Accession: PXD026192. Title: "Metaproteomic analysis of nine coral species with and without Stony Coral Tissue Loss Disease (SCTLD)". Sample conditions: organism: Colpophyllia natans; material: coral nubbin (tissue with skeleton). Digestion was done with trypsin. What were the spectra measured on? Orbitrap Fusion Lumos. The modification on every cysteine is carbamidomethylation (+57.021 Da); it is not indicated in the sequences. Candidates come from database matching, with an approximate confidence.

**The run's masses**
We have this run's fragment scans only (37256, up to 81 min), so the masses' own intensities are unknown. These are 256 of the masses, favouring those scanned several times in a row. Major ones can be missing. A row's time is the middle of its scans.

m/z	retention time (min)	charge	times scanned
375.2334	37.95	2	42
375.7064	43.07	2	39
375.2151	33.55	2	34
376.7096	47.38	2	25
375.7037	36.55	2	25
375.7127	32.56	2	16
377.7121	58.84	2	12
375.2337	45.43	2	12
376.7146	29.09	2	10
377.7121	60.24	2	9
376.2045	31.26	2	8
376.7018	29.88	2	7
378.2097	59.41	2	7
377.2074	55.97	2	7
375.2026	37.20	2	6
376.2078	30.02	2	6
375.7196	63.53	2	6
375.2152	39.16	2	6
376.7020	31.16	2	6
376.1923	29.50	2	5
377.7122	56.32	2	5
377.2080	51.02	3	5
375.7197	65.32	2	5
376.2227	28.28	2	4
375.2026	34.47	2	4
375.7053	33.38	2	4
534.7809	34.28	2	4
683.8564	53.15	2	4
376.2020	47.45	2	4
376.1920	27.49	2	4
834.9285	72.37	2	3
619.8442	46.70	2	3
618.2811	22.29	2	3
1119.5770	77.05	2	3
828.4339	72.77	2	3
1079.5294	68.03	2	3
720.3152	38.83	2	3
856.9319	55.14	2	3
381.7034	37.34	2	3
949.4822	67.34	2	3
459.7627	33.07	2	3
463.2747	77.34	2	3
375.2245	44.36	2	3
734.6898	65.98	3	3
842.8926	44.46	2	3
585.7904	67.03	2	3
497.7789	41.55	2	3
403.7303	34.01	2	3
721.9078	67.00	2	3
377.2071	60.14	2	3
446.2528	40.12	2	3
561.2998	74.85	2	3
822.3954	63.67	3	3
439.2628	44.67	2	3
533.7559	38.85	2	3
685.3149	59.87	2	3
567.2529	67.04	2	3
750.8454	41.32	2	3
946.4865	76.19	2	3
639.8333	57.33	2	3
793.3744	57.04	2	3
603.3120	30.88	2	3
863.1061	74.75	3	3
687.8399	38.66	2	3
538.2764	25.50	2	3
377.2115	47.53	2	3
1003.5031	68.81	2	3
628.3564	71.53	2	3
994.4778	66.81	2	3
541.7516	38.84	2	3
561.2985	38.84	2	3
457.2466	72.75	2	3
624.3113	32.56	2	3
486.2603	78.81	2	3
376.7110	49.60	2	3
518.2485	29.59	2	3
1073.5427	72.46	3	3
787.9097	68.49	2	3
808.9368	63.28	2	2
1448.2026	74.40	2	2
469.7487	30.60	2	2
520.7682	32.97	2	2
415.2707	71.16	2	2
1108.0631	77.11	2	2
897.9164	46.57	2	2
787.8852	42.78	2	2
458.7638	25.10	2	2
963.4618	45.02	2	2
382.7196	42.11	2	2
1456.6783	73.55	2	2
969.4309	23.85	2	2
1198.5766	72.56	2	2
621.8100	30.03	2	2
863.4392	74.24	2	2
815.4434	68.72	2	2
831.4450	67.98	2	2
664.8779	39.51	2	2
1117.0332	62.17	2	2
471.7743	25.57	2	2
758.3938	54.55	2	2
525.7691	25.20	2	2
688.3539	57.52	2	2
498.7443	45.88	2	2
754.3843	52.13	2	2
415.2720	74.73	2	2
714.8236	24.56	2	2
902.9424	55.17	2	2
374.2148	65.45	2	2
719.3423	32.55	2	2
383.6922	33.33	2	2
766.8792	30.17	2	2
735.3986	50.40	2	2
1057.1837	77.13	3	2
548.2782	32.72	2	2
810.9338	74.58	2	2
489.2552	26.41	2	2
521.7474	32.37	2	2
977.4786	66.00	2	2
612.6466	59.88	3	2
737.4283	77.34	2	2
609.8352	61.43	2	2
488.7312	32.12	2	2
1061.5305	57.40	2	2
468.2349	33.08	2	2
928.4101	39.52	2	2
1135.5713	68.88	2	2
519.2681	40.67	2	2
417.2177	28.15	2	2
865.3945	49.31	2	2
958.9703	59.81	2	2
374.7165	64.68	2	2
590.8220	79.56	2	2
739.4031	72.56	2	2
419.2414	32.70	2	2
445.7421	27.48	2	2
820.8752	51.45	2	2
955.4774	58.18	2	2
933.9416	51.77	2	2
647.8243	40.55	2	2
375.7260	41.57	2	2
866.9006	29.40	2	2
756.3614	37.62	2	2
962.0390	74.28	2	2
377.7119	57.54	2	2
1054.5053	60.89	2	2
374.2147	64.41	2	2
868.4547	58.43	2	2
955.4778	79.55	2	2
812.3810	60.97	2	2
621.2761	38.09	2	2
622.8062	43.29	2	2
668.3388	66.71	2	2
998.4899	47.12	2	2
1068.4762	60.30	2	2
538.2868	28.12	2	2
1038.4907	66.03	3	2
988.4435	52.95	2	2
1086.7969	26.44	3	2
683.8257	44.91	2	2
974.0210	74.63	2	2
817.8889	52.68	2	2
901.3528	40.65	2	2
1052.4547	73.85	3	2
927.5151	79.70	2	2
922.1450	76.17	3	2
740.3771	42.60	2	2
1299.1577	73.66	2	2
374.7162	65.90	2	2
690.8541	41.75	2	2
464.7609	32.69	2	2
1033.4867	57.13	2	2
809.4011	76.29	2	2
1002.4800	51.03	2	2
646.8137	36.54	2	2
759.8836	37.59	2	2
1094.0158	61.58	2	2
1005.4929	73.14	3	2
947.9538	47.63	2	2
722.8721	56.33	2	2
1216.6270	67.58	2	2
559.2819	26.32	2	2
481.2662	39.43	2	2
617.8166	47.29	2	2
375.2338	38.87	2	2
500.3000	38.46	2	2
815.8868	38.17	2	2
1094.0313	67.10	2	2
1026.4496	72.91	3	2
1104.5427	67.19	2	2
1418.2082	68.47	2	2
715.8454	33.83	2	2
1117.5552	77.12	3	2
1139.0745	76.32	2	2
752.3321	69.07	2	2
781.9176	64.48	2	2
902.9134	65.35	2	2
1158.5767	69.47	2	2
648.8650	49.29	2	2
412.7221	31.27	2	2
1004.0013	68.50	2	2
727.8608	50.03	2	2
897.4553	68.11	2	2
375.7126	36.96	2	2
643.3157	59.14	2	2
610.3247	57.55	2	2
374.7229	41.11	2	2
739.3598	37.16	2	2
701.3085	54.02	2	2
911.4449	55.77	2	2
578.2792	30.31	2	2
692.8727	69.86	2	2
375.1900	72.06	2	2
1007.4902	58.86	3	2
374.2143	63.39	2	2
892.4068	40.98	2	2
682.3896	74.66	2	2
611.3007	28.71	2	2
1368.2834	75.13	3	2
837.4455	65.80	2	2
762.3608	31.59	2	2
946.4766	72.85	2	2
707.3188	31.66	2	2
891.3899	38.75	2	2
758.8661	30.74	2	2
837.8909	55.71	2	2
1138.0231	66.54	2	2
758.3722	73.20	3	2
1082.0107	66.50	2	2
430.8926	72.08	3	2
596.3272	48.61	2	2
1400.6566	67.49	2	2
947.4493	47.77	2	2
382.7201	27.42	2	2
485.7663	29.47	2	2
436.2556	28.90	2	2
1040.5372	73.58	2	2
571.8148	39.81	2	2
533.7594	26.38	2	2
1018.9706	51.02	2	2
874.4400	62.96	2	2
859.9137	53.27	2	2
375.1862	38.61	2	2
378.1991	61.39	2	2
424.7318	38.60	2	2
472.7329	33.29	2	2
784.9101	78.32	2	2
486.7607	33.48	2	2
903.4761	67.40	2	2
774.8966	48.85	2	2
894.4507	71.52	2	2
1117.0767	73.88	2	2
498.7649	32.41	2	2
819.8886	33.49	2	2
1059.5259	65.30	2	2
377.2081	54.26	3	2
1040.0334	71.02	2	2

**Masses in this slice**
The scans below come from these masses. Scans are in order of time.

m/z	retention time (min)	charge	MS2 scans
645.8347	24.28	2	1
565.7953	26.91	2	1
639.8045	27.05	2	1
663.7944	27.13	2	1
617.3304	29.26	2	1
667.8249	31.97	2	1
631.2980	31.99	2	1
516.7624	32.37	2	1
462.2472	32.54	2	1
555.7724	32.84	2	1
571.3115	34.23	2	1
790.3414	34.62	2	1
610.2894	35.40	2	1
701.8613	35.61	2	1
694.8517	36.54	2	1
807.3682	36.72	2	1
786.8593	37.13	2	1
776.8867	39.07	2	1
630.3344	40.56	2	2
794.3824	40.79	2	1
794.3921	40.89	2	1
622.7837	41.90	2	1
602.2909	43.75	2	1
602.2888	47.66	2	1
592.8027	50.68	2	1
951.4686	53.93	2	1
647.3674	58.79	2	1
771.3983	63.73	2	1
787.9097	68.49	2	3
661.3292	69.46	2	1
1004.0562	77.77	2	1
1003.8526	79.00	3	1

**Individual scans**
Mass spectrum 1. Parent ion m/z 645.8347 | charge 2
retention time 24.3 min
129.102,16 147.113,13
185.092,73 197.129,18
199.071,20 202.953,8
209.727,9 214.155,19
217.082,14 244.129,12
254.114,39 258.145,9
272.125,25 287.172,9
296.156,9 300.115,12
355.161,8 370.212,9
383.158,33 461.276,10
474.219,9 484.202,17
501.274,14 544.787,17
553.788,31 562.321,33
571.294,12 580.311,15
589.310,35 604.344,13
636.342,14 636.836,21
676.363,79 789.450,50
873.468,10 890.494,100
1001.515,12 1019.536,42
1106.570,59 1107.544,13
Fragment matches: y1 +K = 147.11; y4 +GKE = 461.28; y5 +T = 562.32; y6 +N = 676.36; y7 +L = 789.45; y8 +T = 890.49; y9 +E = 1019.54; y10 +S = 1106.57; y10++ = 553.79; y11++ +A = 589.31; b2 +(ac)-AA = 185.09; b3 +S = 272.13; y1-H2O = 129.10; y2-H2O = 258.15; y8-NH3 = 873.47; y10-H2O++ = 544.79; b3-H2O = 254.11; b4-H2O = 383.16; b5-H2O = 484.20; a3 = 244.13; internal-SE-H2O = 199.07; internal-SE = 217.08; internal-TGK = 287.17
Peptide call: (ac)-AASETLNTGKEK
Confidence in the match: confident, 99%

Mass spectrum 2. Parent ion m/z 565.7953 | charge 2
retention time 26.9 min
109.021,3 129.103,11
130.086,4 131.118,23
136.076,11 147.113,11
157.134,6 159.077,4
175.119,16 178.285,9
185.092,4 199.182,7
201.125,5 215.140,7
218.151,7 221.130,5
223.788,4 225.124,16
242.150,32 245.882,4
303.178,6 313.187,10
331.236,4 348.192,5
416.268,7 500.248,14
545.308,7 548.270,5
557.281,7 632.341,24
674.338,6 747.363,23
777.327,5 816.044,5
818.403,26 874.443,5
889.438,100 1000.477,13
Fragment matches: y1 +R = 175.12; y2 +Q = 303.18; y4 +EL = 545.31; y5 +S = 632.34; y6 +N(deam) = 747.36; y7 +A = 818.40; y8 +A = 889.44; b2 +LQ = 242.15; b3 +A = 313.19; y9-NH3 = 1000.48; y9-H2O++ = 500.25; b2-NH3 = 225.12; prec-NH3++ = 557.28
Peptide call: LQAAN(deam)SELQR
Confidence in the match: confident, 99%

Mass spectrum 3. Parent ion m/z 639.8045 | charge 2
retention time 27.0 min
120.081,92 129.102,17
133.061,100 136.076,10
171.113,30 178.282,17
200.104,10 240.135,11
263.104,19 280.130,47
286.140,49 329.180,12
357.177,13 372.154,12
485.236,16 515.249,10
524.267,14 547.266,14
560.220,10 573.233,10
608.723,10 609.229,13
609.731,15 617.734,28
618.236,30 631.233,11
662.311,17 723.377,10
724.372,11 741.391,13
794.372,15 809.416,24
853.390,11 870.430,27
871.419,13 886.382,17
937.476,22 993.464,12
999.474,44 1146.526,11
Fragment matches: y1 +N = 133.06; y2 +F = 280.13; y6 = 794.37; y8 +AQ = 993.46; b2 +LG = 171.11; b3 +D = 286.14; b4 +A = 357.18; b5 +Q = 485.24; b7 +KQ = 741.39; b8 +E = 870.43; b9 +E = 999.47; y2-NH3 = 263.10; b7-H2O = 723.38; a4 = 329.18; internal-AQ = 200.10; internal-GDAQ = 372.15; internal-KQEE = 515.25; immonium F = 120.08
Peptide call: LGDAQKQEEFN
Confidence in the match: confident, 99%

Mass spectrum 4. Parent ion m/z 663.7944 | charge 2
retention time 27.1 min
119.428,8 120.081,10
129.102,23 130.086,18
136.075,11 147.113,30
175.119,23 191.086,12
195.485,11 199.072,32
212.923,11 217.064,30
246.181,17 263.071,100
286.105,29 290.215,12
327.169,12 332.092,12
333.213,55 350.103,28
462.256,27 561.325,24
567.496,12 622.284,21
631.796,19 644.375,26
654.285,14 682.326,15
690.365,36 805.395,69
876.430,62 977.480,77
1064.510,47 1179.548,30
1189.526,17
Fragment matches: y1 +K = 147.11; y2 +V = 246.18; y3 +S = 333.21; y4 +E = 462.26; y5 +V = 561.33; y6 +E = 690.37; y7 +N(deam) = 805.40; y8 +A = 876.43; y9 +T = 977.48; y10 +S = 1064.51; y11 +D = 1179.55; b2 +M(ox)D = 263.07; b3 +S = 350.10; y1-H2O = 129.10; y1-NH3 = 130.09; b2-CH4SO = 199.07; b3-CH4SO = 286.11; b3-H2O = 332.09; prec-CH4SO++ = 631.80
Peptide call: M(ox)DSTAN(deam)EVESVK
Confidence in the match: confident, 99%

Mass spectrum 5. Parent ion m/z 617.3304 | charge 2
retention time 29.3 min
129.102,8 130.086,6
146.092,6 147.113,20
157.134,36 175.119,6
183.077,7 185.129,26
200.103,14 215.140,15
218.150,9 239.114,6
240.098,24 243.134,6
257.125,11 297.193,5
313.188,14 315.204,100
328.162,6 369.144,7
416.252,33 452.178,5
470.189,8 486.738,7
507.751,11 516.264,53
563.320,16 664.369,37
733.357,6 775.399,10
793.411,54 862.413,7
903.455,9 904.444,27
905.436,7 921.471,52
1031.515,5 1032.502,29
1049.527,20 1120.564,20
Fragment matches: y1 +K = 147.11; y2 +A = 218.15; y3 +P = 315.20; y4 +T = 416.25; y5 +F = 563.32; y6 +T = 664.37; y7 +E = 793.41; y8 +Q = 921.47; y9 +Q = 1049.53; y10 +A = 1120.56; b2 +LA = 185.13; b3 +Q = 313.19; y1-H2O = 129.10; y1-NH3 = 130.09; y3-H2O = 297.19; y7-H2O = 775.40; y8-H2O = 903.46; y8-NH3 = 904.44; y9-H2O = 1031.52; y9-NH3 = 1032.50; y9-H2O++ = 516.26; a2 = 157.13; internal-AQ = 200.10; internal-QQ = 257.13; internal-AQQ = 328.16
Peptide call: LAQQETFTPAK
Confidence in the match: confident, 99%

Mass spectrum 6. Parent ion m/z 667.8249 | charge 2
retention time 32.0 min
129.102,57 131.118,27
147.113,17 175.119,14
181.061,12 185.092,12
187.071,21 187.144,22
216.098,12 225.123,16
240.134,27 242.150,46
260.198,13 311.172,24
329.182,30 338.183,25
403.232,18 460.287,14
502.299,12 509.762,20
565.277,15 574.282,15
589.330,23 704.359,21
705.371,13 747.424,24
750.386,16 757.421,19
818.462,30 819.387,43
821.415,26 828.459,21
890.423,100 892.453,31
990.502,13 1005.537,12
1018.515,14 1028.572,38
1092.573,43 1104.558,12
Fragment matches: y1 +K = 147.11; y2 +L = 260.20; y7 = 747.42; y8 +A = 818.46; y10 +GD = 990.50; y11 +N = 1104.56; y1-H2O = 129.10
Peptide call: ETNGDASESALLK
Confidence in the match: fairly confident, 90%

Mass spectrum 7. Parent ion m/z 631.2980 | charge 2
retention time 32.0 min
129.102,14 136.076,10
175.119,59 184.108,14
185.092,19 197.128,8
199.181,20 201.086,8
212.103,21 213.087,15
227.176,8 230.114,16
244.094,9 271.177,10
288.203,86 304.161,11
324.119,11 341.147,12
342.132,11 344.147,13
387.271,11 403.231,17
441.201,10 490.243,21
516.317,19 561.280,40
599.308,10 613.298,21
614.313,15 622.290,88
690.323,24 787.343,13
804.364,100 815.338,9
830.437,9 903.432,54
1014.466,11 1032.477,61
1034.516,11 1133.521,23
Fragment matches: y1 +R = 175.12; y2 +E = 304.16; y3 +W = 490.24; y4 +A = 561.28; y5 +E = 690.32; y6 +N = 804.36; y7 +V = 903.43; y8 +E = 1032.48; y9 +T = 1133.52; b2 +QT = 230.11; y6-NH3 = 787.34; y8-H2O = 1014.47; b2-H2O = 212.10; b2-NH3 = 213.09; b3-H2O = 341.15; b3-NH3 = 342.13; b4-NH3 = 441.20; prec-H2O++ = 622.29; internal-EA = 201.09; internal-NE = 244.09
Peptide call: QTEVNEAWER
Confidence in the match: confident, 99%

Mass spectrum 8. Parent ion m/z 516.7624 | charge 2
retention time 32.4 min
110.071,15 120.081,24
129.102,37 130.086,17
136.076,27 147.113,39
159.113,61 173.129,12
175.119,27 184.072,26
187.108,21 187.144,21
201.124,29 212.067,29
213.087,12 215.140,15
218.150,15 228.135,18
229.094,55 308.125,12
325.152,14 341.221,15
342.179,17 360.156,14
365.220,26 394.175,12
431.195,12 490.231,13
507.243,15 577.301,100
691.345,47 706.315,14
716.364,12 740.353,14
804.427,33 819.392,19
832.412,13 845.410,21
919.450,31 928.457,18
Fragment matches: y1 +K = 147.11; y2 +A = 218.15; y3 +F = 365.22; y5 +PD = 577.30; y6 +N = 691.35; y7 +L = 804.43; b2 +NN = 229.09; b3 +L = 342.18; y1-H2O = 129.10; y1-NH3 = 130.09; y2-NH3 = 201.12; b2-NH3 = 212.07; b3-NH3 = 325.15; internal-PD = 213.09; internal-NL = 228.14; internal-PDF = 360.16; internal-PDFA = 431.20; immonium F = 120.08
Peptide call: NNLNPDFAK
Confidence in the match: confident, 99%

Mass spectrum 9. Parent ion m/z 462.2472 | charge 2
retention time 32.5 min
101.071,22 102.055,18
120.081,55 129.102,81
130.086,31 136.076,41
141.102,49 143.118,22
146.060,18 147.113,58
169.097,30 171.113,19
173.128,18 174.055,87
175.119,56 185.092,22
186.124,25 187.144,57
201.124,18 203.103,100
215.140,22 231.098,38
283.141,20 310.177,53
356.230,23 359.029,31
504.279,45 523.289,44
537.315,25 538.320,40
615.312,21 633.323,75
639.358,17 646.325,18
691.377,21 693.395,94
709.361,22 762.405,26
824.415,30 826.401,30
Fragment matches: y1 +K = 147.11; y2 +Y = 310.18; y5 +GGV = 523.29; y7 +GL = 693.40; b2 +TE = 231.10; y1-H2O = 129.10; y1-NH3 = 130.09; a2 = 203.10; immonium E = 102.06; immonium Y = 136.08
Peptide call: TEGLGGVYK
Confidence in the match: confident, 98%

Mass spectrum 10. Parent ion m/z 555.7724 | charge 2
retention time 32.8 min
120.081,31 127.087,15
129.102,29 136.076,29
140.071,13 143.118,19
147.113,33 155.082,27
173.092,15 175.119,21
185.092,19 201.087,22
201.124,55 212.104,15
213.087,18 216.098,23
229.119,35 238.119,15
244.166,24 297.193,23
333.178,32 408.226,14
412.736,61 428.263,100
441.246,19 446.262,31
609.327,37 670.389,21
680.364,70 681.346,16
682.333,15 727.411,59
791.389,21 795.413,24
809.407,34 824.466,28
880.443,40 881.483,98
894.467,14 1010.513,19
Fragment matches: y1 +K = 147.11; y3 +GE = 333.18; y4 +L = 446.26; y5 +Y = 609.33; y6 +A = 680.36; y7 +E = 809.41; y8 +A = 880.44; y1-H2O = 129.10; y7-H2O = 791.39; b2-H2O = 213.09; immonium Y = 136.08
Peptide call: ETAEAYLGEK
Confidence in the match: confident, 99%

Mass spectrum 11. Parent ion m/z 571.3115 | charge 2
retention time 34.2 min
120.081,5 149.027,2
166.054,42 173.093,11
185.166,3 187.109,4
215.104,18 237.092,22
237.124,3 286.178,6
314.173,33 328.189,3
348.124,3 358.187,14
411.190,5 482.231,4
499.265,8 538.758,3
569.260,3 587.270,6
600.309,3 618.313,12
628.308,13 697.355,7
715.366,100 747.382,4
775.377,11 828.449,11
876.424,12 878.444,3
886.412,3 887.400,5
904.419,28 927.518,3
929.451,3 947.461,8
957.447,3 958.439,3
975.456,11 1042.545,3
Fragment matches: y6 = 618.31; y7 +P = 715.37; y7++ = 358.19; y8 +L = 828.45; y9 +V = 927.52; y10 +D = 1042.55; b2 +VD = 215.10; b3 +V = 314.17; y7-H2O = 697.36; a2 = 187.11; a3 = 286.18; internal-DVL = 328.19; internal-PPTD = 411.19; internal-PPTDAS = 569.26
Peptide call: VDVLPPTDASK
Confidence in the match: confident, 99%

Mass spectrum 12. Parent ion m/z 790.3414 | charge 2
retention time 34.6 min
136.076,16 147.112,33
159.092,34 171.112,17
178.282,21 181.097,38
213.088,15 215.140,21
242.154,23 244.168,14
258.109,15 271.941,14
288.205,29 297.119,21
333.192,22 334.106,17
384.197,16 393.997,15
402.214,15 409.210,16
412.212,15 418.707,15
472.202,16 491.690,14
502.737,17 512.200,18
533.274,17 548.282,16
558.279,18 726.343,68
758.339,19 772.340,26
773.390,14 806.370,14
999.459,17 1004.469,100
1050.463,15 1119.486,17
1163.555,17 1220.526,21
Fragment matches: y1 +K = 147.11; y2 +W = 333.19; y4 +AE = 533.27; y7 +SAD = 806.37; y9 +PT = 1004.47; y9++ = 502.74; y10 +D = 1119.49; y11 +T = 1220.53; b2-CH4SO = 181.10; b5-CH4SO = 512.20; internal-ADA = 258.11; internal-PTSAD = 472.20; immonium W = 159.09
Peptide call: M(ox)PDTDPTSADAEWK
Confidence in the match: fairly confident, 90%

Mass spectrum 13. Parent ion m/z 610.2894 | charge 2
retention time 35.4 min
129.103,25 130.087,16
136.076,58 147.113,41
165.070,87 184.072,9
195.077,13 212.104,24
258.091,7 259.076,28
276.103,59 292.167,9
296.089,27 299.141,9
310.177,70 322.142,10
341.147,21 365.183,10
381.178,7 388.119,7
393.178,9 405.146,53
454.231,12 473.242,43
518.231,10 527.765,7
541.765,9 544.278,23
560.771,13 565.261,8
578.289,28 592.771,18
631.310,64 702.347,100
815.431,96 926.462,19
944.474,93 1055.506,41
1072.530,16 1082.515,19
Fragment matches: y1 +K = 147.11; y2 +Y = 310.18; y3 +Y = 473.24; y4 +A = 544.28; y5 +S = 631.31; y6 +A = 702.35; y7 +L = 815.43; y8 +E = 944.47; y9 +Q = 1072.53; b2 +M(ox)Q = 276.10; b3 +E = 405.15; b4 +L = 518.23; y1-H2O = 129.10; y1-NH3 = 130.09; y2-H2O = 292.17; y8-H2O = 926.46; y9-NH3 = 1055.51; y9-H2O++ = 527.77; b2-CH4SO = 212.10; b2-H2O = 258.09; b2-NH3 = 259.08; b3-CH4SO = 341.15; b3-NH3 = 388.12; b4-CH4SO = 454.23; prec-CH4SO++ = 578.29; internal-SAY = 322.14; internal-ASAY = 393.18; immonium Y = 136.08
Peptide call: M(ox)QELASAYYK
Confidence in the match: confident, 99%

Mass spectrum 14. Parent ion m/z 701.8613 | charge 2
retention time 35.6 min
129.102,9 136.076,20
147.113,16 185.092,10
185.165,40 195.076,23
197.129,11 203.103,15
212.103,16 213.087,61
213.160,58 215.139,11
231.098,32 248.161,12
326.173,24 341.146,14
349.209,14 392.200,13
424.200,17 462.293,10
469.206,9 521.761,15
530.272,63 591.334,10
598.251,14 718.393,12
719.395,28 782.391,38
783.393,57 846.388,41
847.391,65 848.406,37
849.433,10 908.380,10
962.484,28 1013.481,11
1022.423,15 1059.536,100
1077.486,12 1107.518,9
Fragment matches: y1 +K = 147.11; y2 +T = 248.16; y3 +T = 349.21; y4 +L = 462.29; y5 +E = 591.33; y6 +Q = 719.40; y8 +NE = 962.48; y9 +P = 1059.54; y9++ = 530.27; b2 +ET = 231.10; y1-H2O = 129.10; y9-NH3++ = 521.76; b2-H2O = 213.09; b3-H2O = 326.17; a2 = 203.10; internal-TL-H2O = 197.13; internal-PN = 212.10; internal-TL = 215.14; internal-PNE = 341.15; internal-PNEQ = 469.21; internal-PNEQE = 598.25
Peptide call: ETLPNEQELTTK
Confidence in the match: confident, 99%

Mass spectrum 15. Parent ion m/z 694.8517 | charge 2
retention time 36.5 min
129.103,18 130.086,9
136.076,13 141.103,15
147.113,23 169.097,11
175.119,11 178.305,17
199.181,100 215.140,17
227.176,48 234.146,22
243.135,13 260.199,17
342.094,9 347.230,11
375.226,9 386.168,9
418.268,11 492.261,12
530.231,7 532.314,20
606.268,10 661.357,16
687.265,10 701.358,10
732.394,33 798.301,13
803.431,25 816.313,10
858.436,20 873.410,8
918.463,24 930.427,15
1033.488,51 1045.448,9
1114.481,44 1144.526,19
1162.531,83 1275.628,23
Fragment matches: y1 +K = 147.11; y2 +S = 234.15; y3 +I = 347.23; y4 +A = 418.27; y5 +N = 532.31; y6 +E = 661.36; y7 +A = 732.39; y8 +A = 803.43; y11 +DDE = 1162.53; y12 +L = 1275.63; b2 +IL = 227.18; y1-H2O = 129.10; y1-NH3 = 130.09; y11-H2O = 1144.53; a2 = 199.18; internal-AAEN = 386.17
Peptide call: ILDDEAAENAISK
Confidence in the match: confident, 98%

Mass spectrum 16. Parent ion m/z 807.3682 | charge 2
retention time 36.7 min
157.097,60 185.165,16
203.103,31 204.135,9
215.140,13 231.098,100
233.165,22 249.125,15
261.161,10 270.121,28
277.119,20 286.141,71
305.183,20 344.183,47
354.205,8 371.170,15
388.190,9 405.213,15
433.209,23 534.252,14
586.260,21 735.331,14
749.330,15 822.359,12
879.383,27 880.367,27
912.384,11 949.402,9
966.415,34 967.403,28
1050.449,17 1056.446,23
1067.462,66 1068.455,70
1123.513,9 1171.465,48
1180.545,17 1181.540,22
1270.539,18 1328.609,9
Fragment matches: y2 +HN = 270.12; y3 +T = 371.17; y5 +SQ = 586.26; y6 +Y = 749.33; y7 +Y = 912.38; y9 +GS = 1056.45; y10 +D = 1171.47; y11 +V = 1270.54; b2 +TE = 231.10; b3 +L = 344.18; a2 = 203.10
Peptide call: TELVDGSYYSQTHN
Confidence in the match: confident, 99%

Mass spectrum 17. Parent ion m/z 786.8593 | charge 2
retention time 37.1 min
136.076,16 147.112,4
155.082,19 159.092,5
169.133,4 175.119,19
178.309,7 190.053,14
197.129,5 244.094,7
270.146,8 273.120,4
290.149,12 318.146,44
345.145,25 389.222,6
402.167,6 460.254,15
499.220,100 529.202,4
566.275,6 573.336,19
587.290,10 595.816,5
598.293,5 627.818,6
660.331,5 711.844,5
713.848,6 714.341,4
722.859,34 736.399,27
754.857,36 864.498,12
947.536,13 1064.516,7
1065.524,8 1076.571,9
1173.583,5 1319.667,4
Fragment matches: y1 +R = 175.12; y2 +D = 290.15; y3 +V = 389.22; y4 +A = 460.25; y5 +L = 573.34; y6 +Y = 736.40; y7 +K = 864.50; y10++ +NEM(ox) = 627.82; b1 +(ac)-M(ox) = 190.05; y2-NH3 = 273.12; y8-CH4SO = 947.54; y9-CH4SO = 1076.57; y10-CH4SO++ = 595.82; y11-CH4SO = 1319.67; prec-CH4SO++ = 754.86; immonium Y = 136.08
Peptide call: (ac)-M(ox)ENEM(ox)KYLAVDR
Confidence in the match: confident, 99%

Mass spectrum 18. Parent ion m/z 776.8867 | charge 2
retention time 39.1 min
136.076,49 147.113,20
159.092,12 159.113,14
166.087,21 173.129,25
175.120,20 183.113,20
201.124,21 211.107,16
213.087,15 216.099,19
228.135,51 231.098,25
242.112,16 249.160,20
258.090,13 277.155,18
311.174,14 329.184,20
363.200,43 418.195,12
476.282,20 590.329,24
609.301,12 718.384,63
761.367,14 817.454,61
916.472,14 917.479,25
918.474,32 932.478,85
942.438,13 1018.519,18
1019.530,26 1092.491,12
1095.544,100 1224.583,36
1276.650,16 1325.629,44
Fragment matches: y1 +R = 175.12; y3 +TS = 363.20; y4 +I = 476.28; y5 +N = 590.33; y6 +Q = 718.38; y7 +V = 817.45; y8 +D = 932.48; y9 +Y = 1095.54; y10 +E = 1224.58; y11 +T = 1325.63; b2 +LN = 228.14; b3 +T = 329.18; b2-NH3 = 211.11; b3-H2O = 311.17; internal-TE-H2O = 213.09; internal-NT = 216.10; internal-TE = 231.10; immonium Y = 136.08
Peptide call: LNTEYDVQNITSR
Confidence in the match: confident, 99%

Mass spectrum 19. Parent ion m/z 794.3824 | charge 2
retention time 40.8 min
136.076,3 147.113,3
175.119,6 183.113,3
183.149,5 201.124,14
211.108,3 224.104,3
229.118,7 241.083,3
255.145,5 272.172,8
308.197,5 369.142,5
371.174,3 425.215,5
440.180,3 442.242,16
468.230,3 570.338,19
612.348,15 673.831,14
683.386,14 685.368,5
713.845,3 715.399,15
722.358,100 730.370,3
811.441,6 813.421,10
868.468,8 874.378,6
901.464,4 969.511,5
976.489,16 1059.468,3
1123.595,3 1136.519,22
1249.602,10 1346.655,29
Fragment matches: y1 +R = 175.12; y2 +P = 272.17; y5 +GQL = 570.34; y6 +D = 685.37; y7 +Q = 813.42; y8 +Y = 976.49; y9 +C = 1136.52; y10 +L = 1249.60; y11 +P = 1346.66; y11++ = 673.83; y12++ +P = 722.36; y2-NH3 = 255.15; y12-NH3++ = 713.85; b3-H2O = 224.10; internal-PPL = 308.20; internal-PLC = 371.17; internal-PPLC = 468.23; immonium Y = 136.08
Peptide call: GSPPLCYQDGQLPR
Confidence in the match: confident, 99%

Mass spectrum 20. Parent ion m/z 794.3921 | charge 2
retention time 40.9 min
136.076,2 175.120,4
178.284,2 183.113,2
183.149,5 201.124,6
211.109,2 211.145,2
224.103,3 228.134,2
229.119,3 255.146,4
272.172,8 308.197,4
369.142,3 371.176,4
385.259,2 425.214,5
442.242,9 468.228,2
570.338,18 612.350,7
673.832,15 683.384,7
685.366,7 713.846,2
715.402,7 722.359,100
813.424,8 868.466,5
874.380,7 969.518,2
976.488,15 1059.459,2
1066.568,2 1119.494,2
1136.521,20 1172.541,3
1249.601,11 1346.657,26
Same precursor as scan 19 and at about the same time. Recurring here: that scan's y6, y7, y8, y9, y10, y11, y11++ and y12++.
Fragment matches: y1 +R = 175.12; y2 +P = 272.17; y3 +L = 385.26; y5 +GQ = 570.34; y6 +D = 685.37; y7 +Q = 813.42; y8 +Y = 976.49; y9 +C = 1136.52; y10 +L = 1249.60; y11 +P = 1346.66; y11++ = 673.83; y12++ +P = 722.36; y2-NH3 = 255.15; y9-NH3 = 1119.49; y12-NH3++ = 713.85; b3-H2O = 224.10; internal-PL-CO = 183.15; internal-PL = 211.15; internal-PPL = 308.20; internal-PLC = 371.18; internal-PPLC = 468.23; immonium Y = 136.08
Peptide call: GSPPLCYQDGQLPR
Confidence in the match: confident, 99%

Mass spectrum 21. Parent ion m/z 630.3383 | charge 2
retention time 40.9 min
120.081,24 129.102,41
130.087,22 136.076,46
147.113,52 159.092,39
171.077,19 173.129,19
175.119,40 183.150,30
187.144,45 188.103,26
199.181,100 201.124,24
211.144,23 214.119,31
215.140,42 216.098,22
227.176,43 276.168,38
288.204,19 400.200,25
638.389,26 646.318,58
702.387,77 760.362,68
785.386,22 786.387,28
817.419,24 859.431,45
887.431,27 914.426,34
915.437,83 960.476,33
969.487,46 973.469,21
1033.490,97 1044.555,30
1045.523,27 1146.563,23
Fragment matches: y1 +K = 147.11; y6 = 702.39; y7 +D = 817.42; y9 +SE = 1033.49; y10 +L = 1146.56; b2 +IL = 227.18; y1-H2O = 129.10; y1-NH3 = 130.09; y6-CH4SO = 638.39; y9-CH4SO = 969.49; a2 = 199.18
Peptide call: ILSEDPLM(ox)TPK
Confidence in the match: fairly confident, 90%

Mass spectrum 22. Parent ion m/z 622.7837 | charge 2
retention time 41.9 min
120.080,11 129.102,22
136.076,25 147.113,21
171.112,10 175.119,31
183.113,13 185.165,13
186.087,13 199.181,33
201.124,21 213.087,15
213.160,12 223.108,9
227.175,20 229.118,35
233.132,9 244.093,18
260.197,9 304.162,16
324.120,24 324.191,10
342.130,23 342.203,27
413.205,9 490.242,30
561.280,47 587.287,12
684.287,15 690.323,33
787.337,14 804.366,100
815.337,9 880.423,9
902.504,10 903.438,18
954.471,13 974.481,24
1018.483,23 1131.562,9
Compared with scan 7, this peptide measures about 17.03 Da lighter. Shared peaks include scan 7's y1, y2, y3, y4, y5, y6 and y7. Shifted by that mass: scan 7's b2 to 213.09.
Fragment matches: y1 +R = 175.12; y2 +E = 304.16; y3 +W = 490.24; y4 +A = 561.28; y5 +E = 690.32; y6 +N = 804.37; y7 +V = 903.44; b2 +(pyro)-QT = 213.09; b3 +E = 342.13; b6 +VNE = 684.29; y6-NH3 = 787.34; b3-H2O = 324.12; internal-EV-CO = 201.12; internal-EV = 229.12; internal-NE = 244.09
Peptide call: (pyro)-QTEVNEAWER
Confidence in the match: confident, 99%

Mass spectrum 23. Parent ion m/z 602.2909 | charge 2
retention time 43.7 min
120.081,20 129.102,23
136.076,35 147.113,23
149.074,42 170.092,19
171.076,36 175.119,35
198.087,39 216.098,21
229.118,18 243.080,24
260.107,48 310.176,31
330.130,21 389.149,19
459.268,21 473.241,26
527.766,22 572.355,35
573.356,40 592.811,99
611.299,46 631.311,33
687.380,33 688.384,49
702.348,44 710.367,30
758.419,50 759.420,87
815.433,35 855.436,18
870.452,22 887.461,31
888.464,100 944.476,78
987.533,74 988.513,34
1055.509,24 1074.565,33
Relative to scan 13, the neutral mass is about 16.00 Da lighter. Shared peaks include that scan's y1, y2, y3, y5, y6, y7 and y8. Shifted by that mass: scan 13's b2 to 260.11, b3 to 389.15.
Fragment matches: y1 +K = 147.11; y2 +Y = 310.18; y3 +Y = 473.24; y5 +SA = 631.31; y6 +A = 702.35; y7 +L = 815.43; y8 +E = 944.48; b2 +MQ = 260.11; b3 +E = 389.15; y1-H2O = 129.10; y9-NH3 = 1055.51; y9-H2O++ = 527.77; b2-NH3 = 243.08; immonium Y = 136.08
Peptide call: MQELASAYYK
Confidence in the match: confident, 99%

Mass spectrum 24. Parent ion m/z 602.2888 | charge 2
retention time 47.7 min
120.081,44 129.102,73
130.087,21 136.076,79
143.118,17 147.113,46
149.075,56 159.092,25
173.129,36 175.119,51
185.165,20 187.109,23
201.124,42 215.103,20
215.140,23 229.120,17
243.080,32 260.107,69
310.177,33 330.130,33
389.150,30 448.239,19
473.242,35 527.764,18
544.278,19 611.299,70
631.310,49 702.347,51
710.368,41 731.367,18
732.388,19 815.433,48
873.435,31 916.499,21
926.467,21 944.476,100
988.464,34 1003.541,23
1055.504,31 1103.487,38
Same precursor as scan 23, but 4 min later. The peaks in common include scan 23's b3, y1, y2, y3, y5, y6, y7 and y8.
Fragment matches: y1 +K = 147.11; y2 +Y = 310.18; y3 +Y = 473.24; y4 +A = 544.28; y5 +S = 631.31; y6 +A = 702.35; y7 +L = 815.43; y8 +E = 944.48; b2 +MQ = 260.11; b3 +E = 389.15; y1-H2O = 129.10; y1-NH3 = 130.09; y8-H2O = 926.47; y9-NH3 = 1055.50; y9-H2O++ = 527.76; b2-NH3 = 243.08; immonium Y = 136.08
Peptide call: MQELASAYYK
Confidence in the match: fairly confident, 90%

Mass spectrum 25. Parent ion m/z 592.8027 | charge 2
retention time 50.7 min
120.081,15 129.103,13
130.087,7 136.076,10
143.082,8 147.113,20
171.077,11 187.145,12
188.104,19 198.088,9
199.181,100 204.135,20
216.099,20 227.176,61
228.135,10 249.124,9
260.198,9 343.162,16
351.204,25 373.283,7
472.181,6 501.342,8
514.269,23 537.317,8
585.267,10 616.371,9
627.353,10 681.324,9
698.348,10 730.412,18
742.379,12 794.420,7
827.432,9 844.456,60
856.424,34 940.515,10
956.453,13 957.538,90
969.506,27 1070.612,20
Fragment matches: y1 +K = 147.11; y2 +G = 204.14; y3 +F = 351.20; y4 +Y = 514.27; y5 +I = 627.35; y6 +D = 742.38; y7 +N = 856.42; y8 +L = 969.51; b2 +NT = 216.10; y1-H2O = 129.10; y1-NH3 = 130.09; b2-H2O = 198.09; a2 = 188.10; internal-LND = 343.16; immonium F = 120.08; immonium Y = 136.08
Peptide call: NTLNDIYFGK
Confidence in the match: confident, 99%

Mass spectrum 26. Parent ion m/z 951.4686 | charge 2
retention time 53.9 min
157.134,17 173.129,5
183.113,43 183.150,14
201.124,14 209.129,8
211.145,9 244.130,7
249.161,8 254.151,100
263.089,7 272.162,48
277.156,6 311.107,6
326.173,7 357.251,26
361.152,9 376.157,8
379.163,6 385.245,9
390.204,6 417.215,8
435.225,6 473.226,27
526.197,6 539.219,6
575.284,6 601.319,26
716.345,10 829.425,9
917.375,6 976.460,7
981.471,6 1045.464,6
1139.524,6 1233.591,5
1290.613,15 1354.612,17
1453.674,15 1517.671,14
Fragment matches: y2 +DE = 263.09; y4 +PI = 473.23; y5 +K = 601.32; y6 +D = 716.35; y7 +L = 829.43; y8 +M(ox) = 976.46; y9 +Y = 1139.52; y12 +GGT = 1354.61; y13 +Y = 1517.67; b2 +LS = 201.12; b3 +A = 272.16; b4 +I = 385.25; y11-CH4SO = 1233.59; y12-CH4SO = 1290.61; b2-H2O = 183.11; b3-H2O = 254.15; a2 = 173.13; a4 = 357.25; internal-PI-CO = 183.15; internal-PI = 211.15; internal-DK = 244.13; internal-IY-CO = 249.16; internal-IY = 277.16; internal-YM(ox) = 311.11; internal-PID = 326.17; internal-YGGT = 379.16; internal-SAIY = 435.23; internal-YM(ox)LD = 539.22
Peptide call: LSAIYGGTYM(ox)LDKPIDE
Confidence in the match: confident, 99%

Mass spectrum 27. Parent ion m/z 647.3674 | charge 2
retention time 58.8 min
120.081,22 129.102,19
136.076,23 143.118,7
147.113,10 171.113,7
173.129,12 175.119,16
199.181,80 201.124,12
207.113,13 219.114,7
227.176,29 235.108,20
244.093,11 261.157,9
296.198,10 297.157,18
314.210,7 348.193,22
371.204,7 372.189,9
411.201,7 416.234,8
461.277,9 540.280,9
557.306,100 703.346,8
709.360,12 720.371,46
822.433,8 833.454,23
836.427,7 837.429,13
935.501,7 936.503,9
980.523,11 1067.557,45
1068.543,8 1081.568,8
Fragment matches: y1 +K = 147.11; y2 +N = 261.16; y5 +PAQ = 557.31; y6 +Y = 720.37; y7 +L = 833.45; y8 +F = 980.52; y9 +S = 1067.56; b2 +LI = 227.18; b3 +S = 314.21; b4 +F = 461.28; y1-H2O = 129.10; y3-H2O = 371.20; y3-NH3 = 372.19; y5-NH3 = 540.28; y6-NH3 = 703.35; b3-H2O = 296.20; a2 = 199.18; internal-IS-CO = 173.13; internal-IS = 201.12; internal-SF-CO = 207.11; internal-SF = 235.11; internal-PAQ = 297.16; internal-ISF = 348.19; internal-PAQN = 411.20; immonium F = 120.08; immonium Y = 136.08
Peptide call: LISFLYPAQNK
Confidence in the match: confident, 99%

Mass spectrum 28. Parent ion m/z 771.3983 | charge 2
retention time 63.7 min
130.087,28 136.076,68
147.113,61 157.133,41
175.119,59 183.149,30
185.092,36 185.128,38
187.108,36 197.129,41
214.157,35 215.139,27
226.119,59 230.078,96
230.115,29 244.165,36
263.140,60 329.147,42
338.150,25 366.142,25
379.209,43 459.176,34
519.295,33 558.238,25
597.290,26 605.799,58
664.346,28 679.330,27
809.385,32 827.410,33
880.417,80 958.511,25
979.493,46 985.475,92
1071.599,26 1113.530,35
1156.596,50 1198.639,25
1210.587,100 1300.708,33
Fragment matches: y1 +R = 175.12; y3 +GF = 379.21; y6 +IGD = 664.35; y7 +Y = 827.41; y9 +GT = 985.48; y10 +Q = 1113.53; y11 +P = 1210.59; y11++ = 605.80; y12++ +F = 679.33; b2 +AI = 185.13; y7-H2O = 809.39; y11-NH3++ = 597.29; a2 = 157.13; internal-GDG = 230.08; immonium Y = 136.08
Peptide call: AIFPQGTYIGDGFR
Confidence in the match: confident, 99%

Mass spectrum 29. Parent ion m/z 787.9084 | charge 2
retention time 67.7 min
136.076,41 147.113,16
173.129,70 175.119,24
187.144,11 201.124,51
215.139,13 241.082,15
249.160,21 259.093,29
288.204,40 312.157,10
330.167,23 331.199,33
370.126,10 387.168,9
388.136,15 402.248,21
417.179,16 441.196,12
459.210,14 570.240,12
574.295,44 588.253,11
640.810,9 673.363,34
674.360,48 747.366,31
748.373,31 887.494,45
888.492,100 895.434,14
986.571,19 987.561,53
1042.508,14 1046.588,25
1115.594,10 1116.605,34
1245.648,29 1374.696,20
Fragment matches: none
Peptide call: unidentified

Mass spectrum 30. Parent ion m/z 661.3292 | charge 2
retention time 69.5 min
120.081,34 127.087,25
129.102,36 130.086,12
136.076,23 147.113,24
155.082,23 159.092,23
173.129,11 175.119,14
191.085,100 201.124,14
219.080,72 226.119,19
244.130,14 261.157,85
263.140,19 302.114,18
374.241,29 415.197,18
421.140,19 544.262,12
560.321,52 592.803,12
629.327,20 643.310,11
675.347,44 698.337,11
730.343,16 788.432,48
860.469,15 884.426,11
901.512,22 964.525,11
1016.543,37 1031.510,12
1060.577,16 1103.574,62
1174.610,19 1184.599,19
Fragment matches: y1 +K = 147.11; y2 +N = 261.16; y3 +I = 374.24; y4 +W = 560.32; y5 +D = 675.35; y6 +L = 788.43; y7 +L = 901.51; y8 +D = 1016.54; y9 +S = 1103.57; y10 +A = 1174.61; b2 +M(ox)A = 219.08; b4 +SD = 421.14; y1-H2O = 129.10; y1-NH3 = 130.09; y2-NH3 = 244.13; b2-CH4SO = 155.08; b7-CH4SO = 698.34; a2 = 191.09; prec-CH4SO++ = 629.33; internal-DW = 302.11; internal-LDW = 415.20; immonium W = 159.09
Peptide call: M(ox)ASDLLDWINK
Confidence in the match: confident, 99%

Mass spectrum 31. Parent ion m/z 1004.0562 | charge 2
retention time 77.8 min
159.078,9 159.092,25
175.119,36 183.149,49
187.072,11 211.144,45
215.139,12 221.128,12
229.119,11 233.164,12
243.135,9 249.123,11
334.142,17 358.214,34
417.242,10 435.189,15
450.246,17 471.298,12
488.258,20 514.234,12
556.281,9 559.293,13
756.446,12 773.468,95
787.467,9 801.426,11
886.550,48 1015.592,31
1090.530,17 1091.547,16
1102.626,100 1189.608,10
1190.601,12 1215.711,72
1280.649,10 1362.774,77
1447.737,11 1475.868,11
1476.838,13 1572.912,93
Fragment matches: y1 +R = 175.12; y3 +FQ = 450.25; y6 +PIL = 773.47; y7 +I = 886.55; y8 +E = 1015.59; y9 +S = 1102.63; y10 +L = 1215.71; y11 +F = 1362.77; y12 +I = 1475.87; y13 +P = 1572.91; b2 +AD = 187.07; b3 +F = 334.14; b4 +T = 435.19; y6-NH3 = 756.45; b5-H2O = 514.23; a2 = 159.08; internal-PI-CO = 183.15; internal-PI = 211.14; internal-EI-CO = 215.14; internal-FT-CO = 221.13; internal-EI = 243.14; internal-FT = 249.12; internal-PIF = 358.21; internal-PIFL = 471.30
Peptide call: ADFTPIFLSEIPILFQR
Confidence in the match: confident, 99%

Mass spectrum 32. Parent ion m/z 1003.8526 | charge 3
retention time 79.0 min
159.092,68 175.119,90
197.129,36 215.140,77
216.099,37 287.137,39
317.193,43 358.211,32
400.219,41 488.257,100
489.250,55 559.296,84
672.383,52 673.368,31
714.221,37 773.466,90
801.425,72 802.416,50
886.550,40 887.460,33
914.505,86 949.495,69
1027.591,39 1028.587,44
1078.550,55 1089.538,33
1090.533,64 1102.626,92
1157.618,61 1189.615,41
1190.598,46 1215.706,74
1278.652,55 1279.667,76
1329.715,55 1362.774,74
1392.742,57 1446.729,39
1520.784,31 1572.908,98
Fragment matches: none
Peptide call: unknown

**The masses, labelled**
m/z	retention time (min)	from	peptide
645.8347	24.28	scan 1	(ac)-AASETLNTGKEK
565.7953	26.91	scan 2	LQAAN(deam)SELQR
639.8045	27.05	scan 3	LGDAQKQEEFN
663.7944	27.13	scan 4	M(ox)DSTAN(deam)EVESVK
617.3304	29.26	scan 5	LAQQETFTPAK
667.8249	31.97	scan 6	ETNGDASESALLK
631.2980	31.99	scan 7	QTEVNEAWER
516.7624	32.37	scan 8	NNLNPDFAK
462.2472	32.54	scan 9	TEGLGGVYK
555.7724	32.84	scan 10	ETAEAYLGEK
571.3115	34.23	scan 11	VDVLPPTDASK
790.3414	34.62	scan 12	M(ox)PDTDPTSADAEWK
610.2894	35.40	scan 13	M(ox)QELASAYYK
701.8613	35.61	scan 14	ETLPNEQELTTK
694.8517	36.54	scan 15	ILDDEAAENAISK
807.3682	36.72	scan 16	TELVDGSYYSQTHN
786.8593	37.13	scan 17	(ac)-M(ox)ENEM(ox)KYLAVDR
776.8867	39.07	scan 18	LNTEYDVQNITSR
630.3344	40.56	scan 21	ILSEDPLM(ox)TPK
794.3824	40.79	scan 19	GSPPLCYQDGQLPR
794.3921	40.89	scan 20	GSPPLCYQDGQLPR
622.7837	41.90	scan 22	(pyro)-QTEVNEAWER
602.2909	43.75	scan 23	MQELASAYYK
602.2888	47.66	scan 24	MQELASAYYK
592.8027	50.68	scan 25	NTLNDIYFGK
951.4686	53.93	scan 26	LSAIYGGTYM(ox)LDKPIDE
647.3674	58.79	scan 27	LISFLYPAQNK
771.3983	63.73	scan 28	AIFPQGTYIGDGFR
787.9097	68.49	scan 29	unlabelled
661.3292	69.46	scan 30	M(ox)ASDLLDWINK
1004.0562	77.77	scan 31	ADFTPIFLSEIPILFQR
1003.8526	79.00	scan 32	unlabelled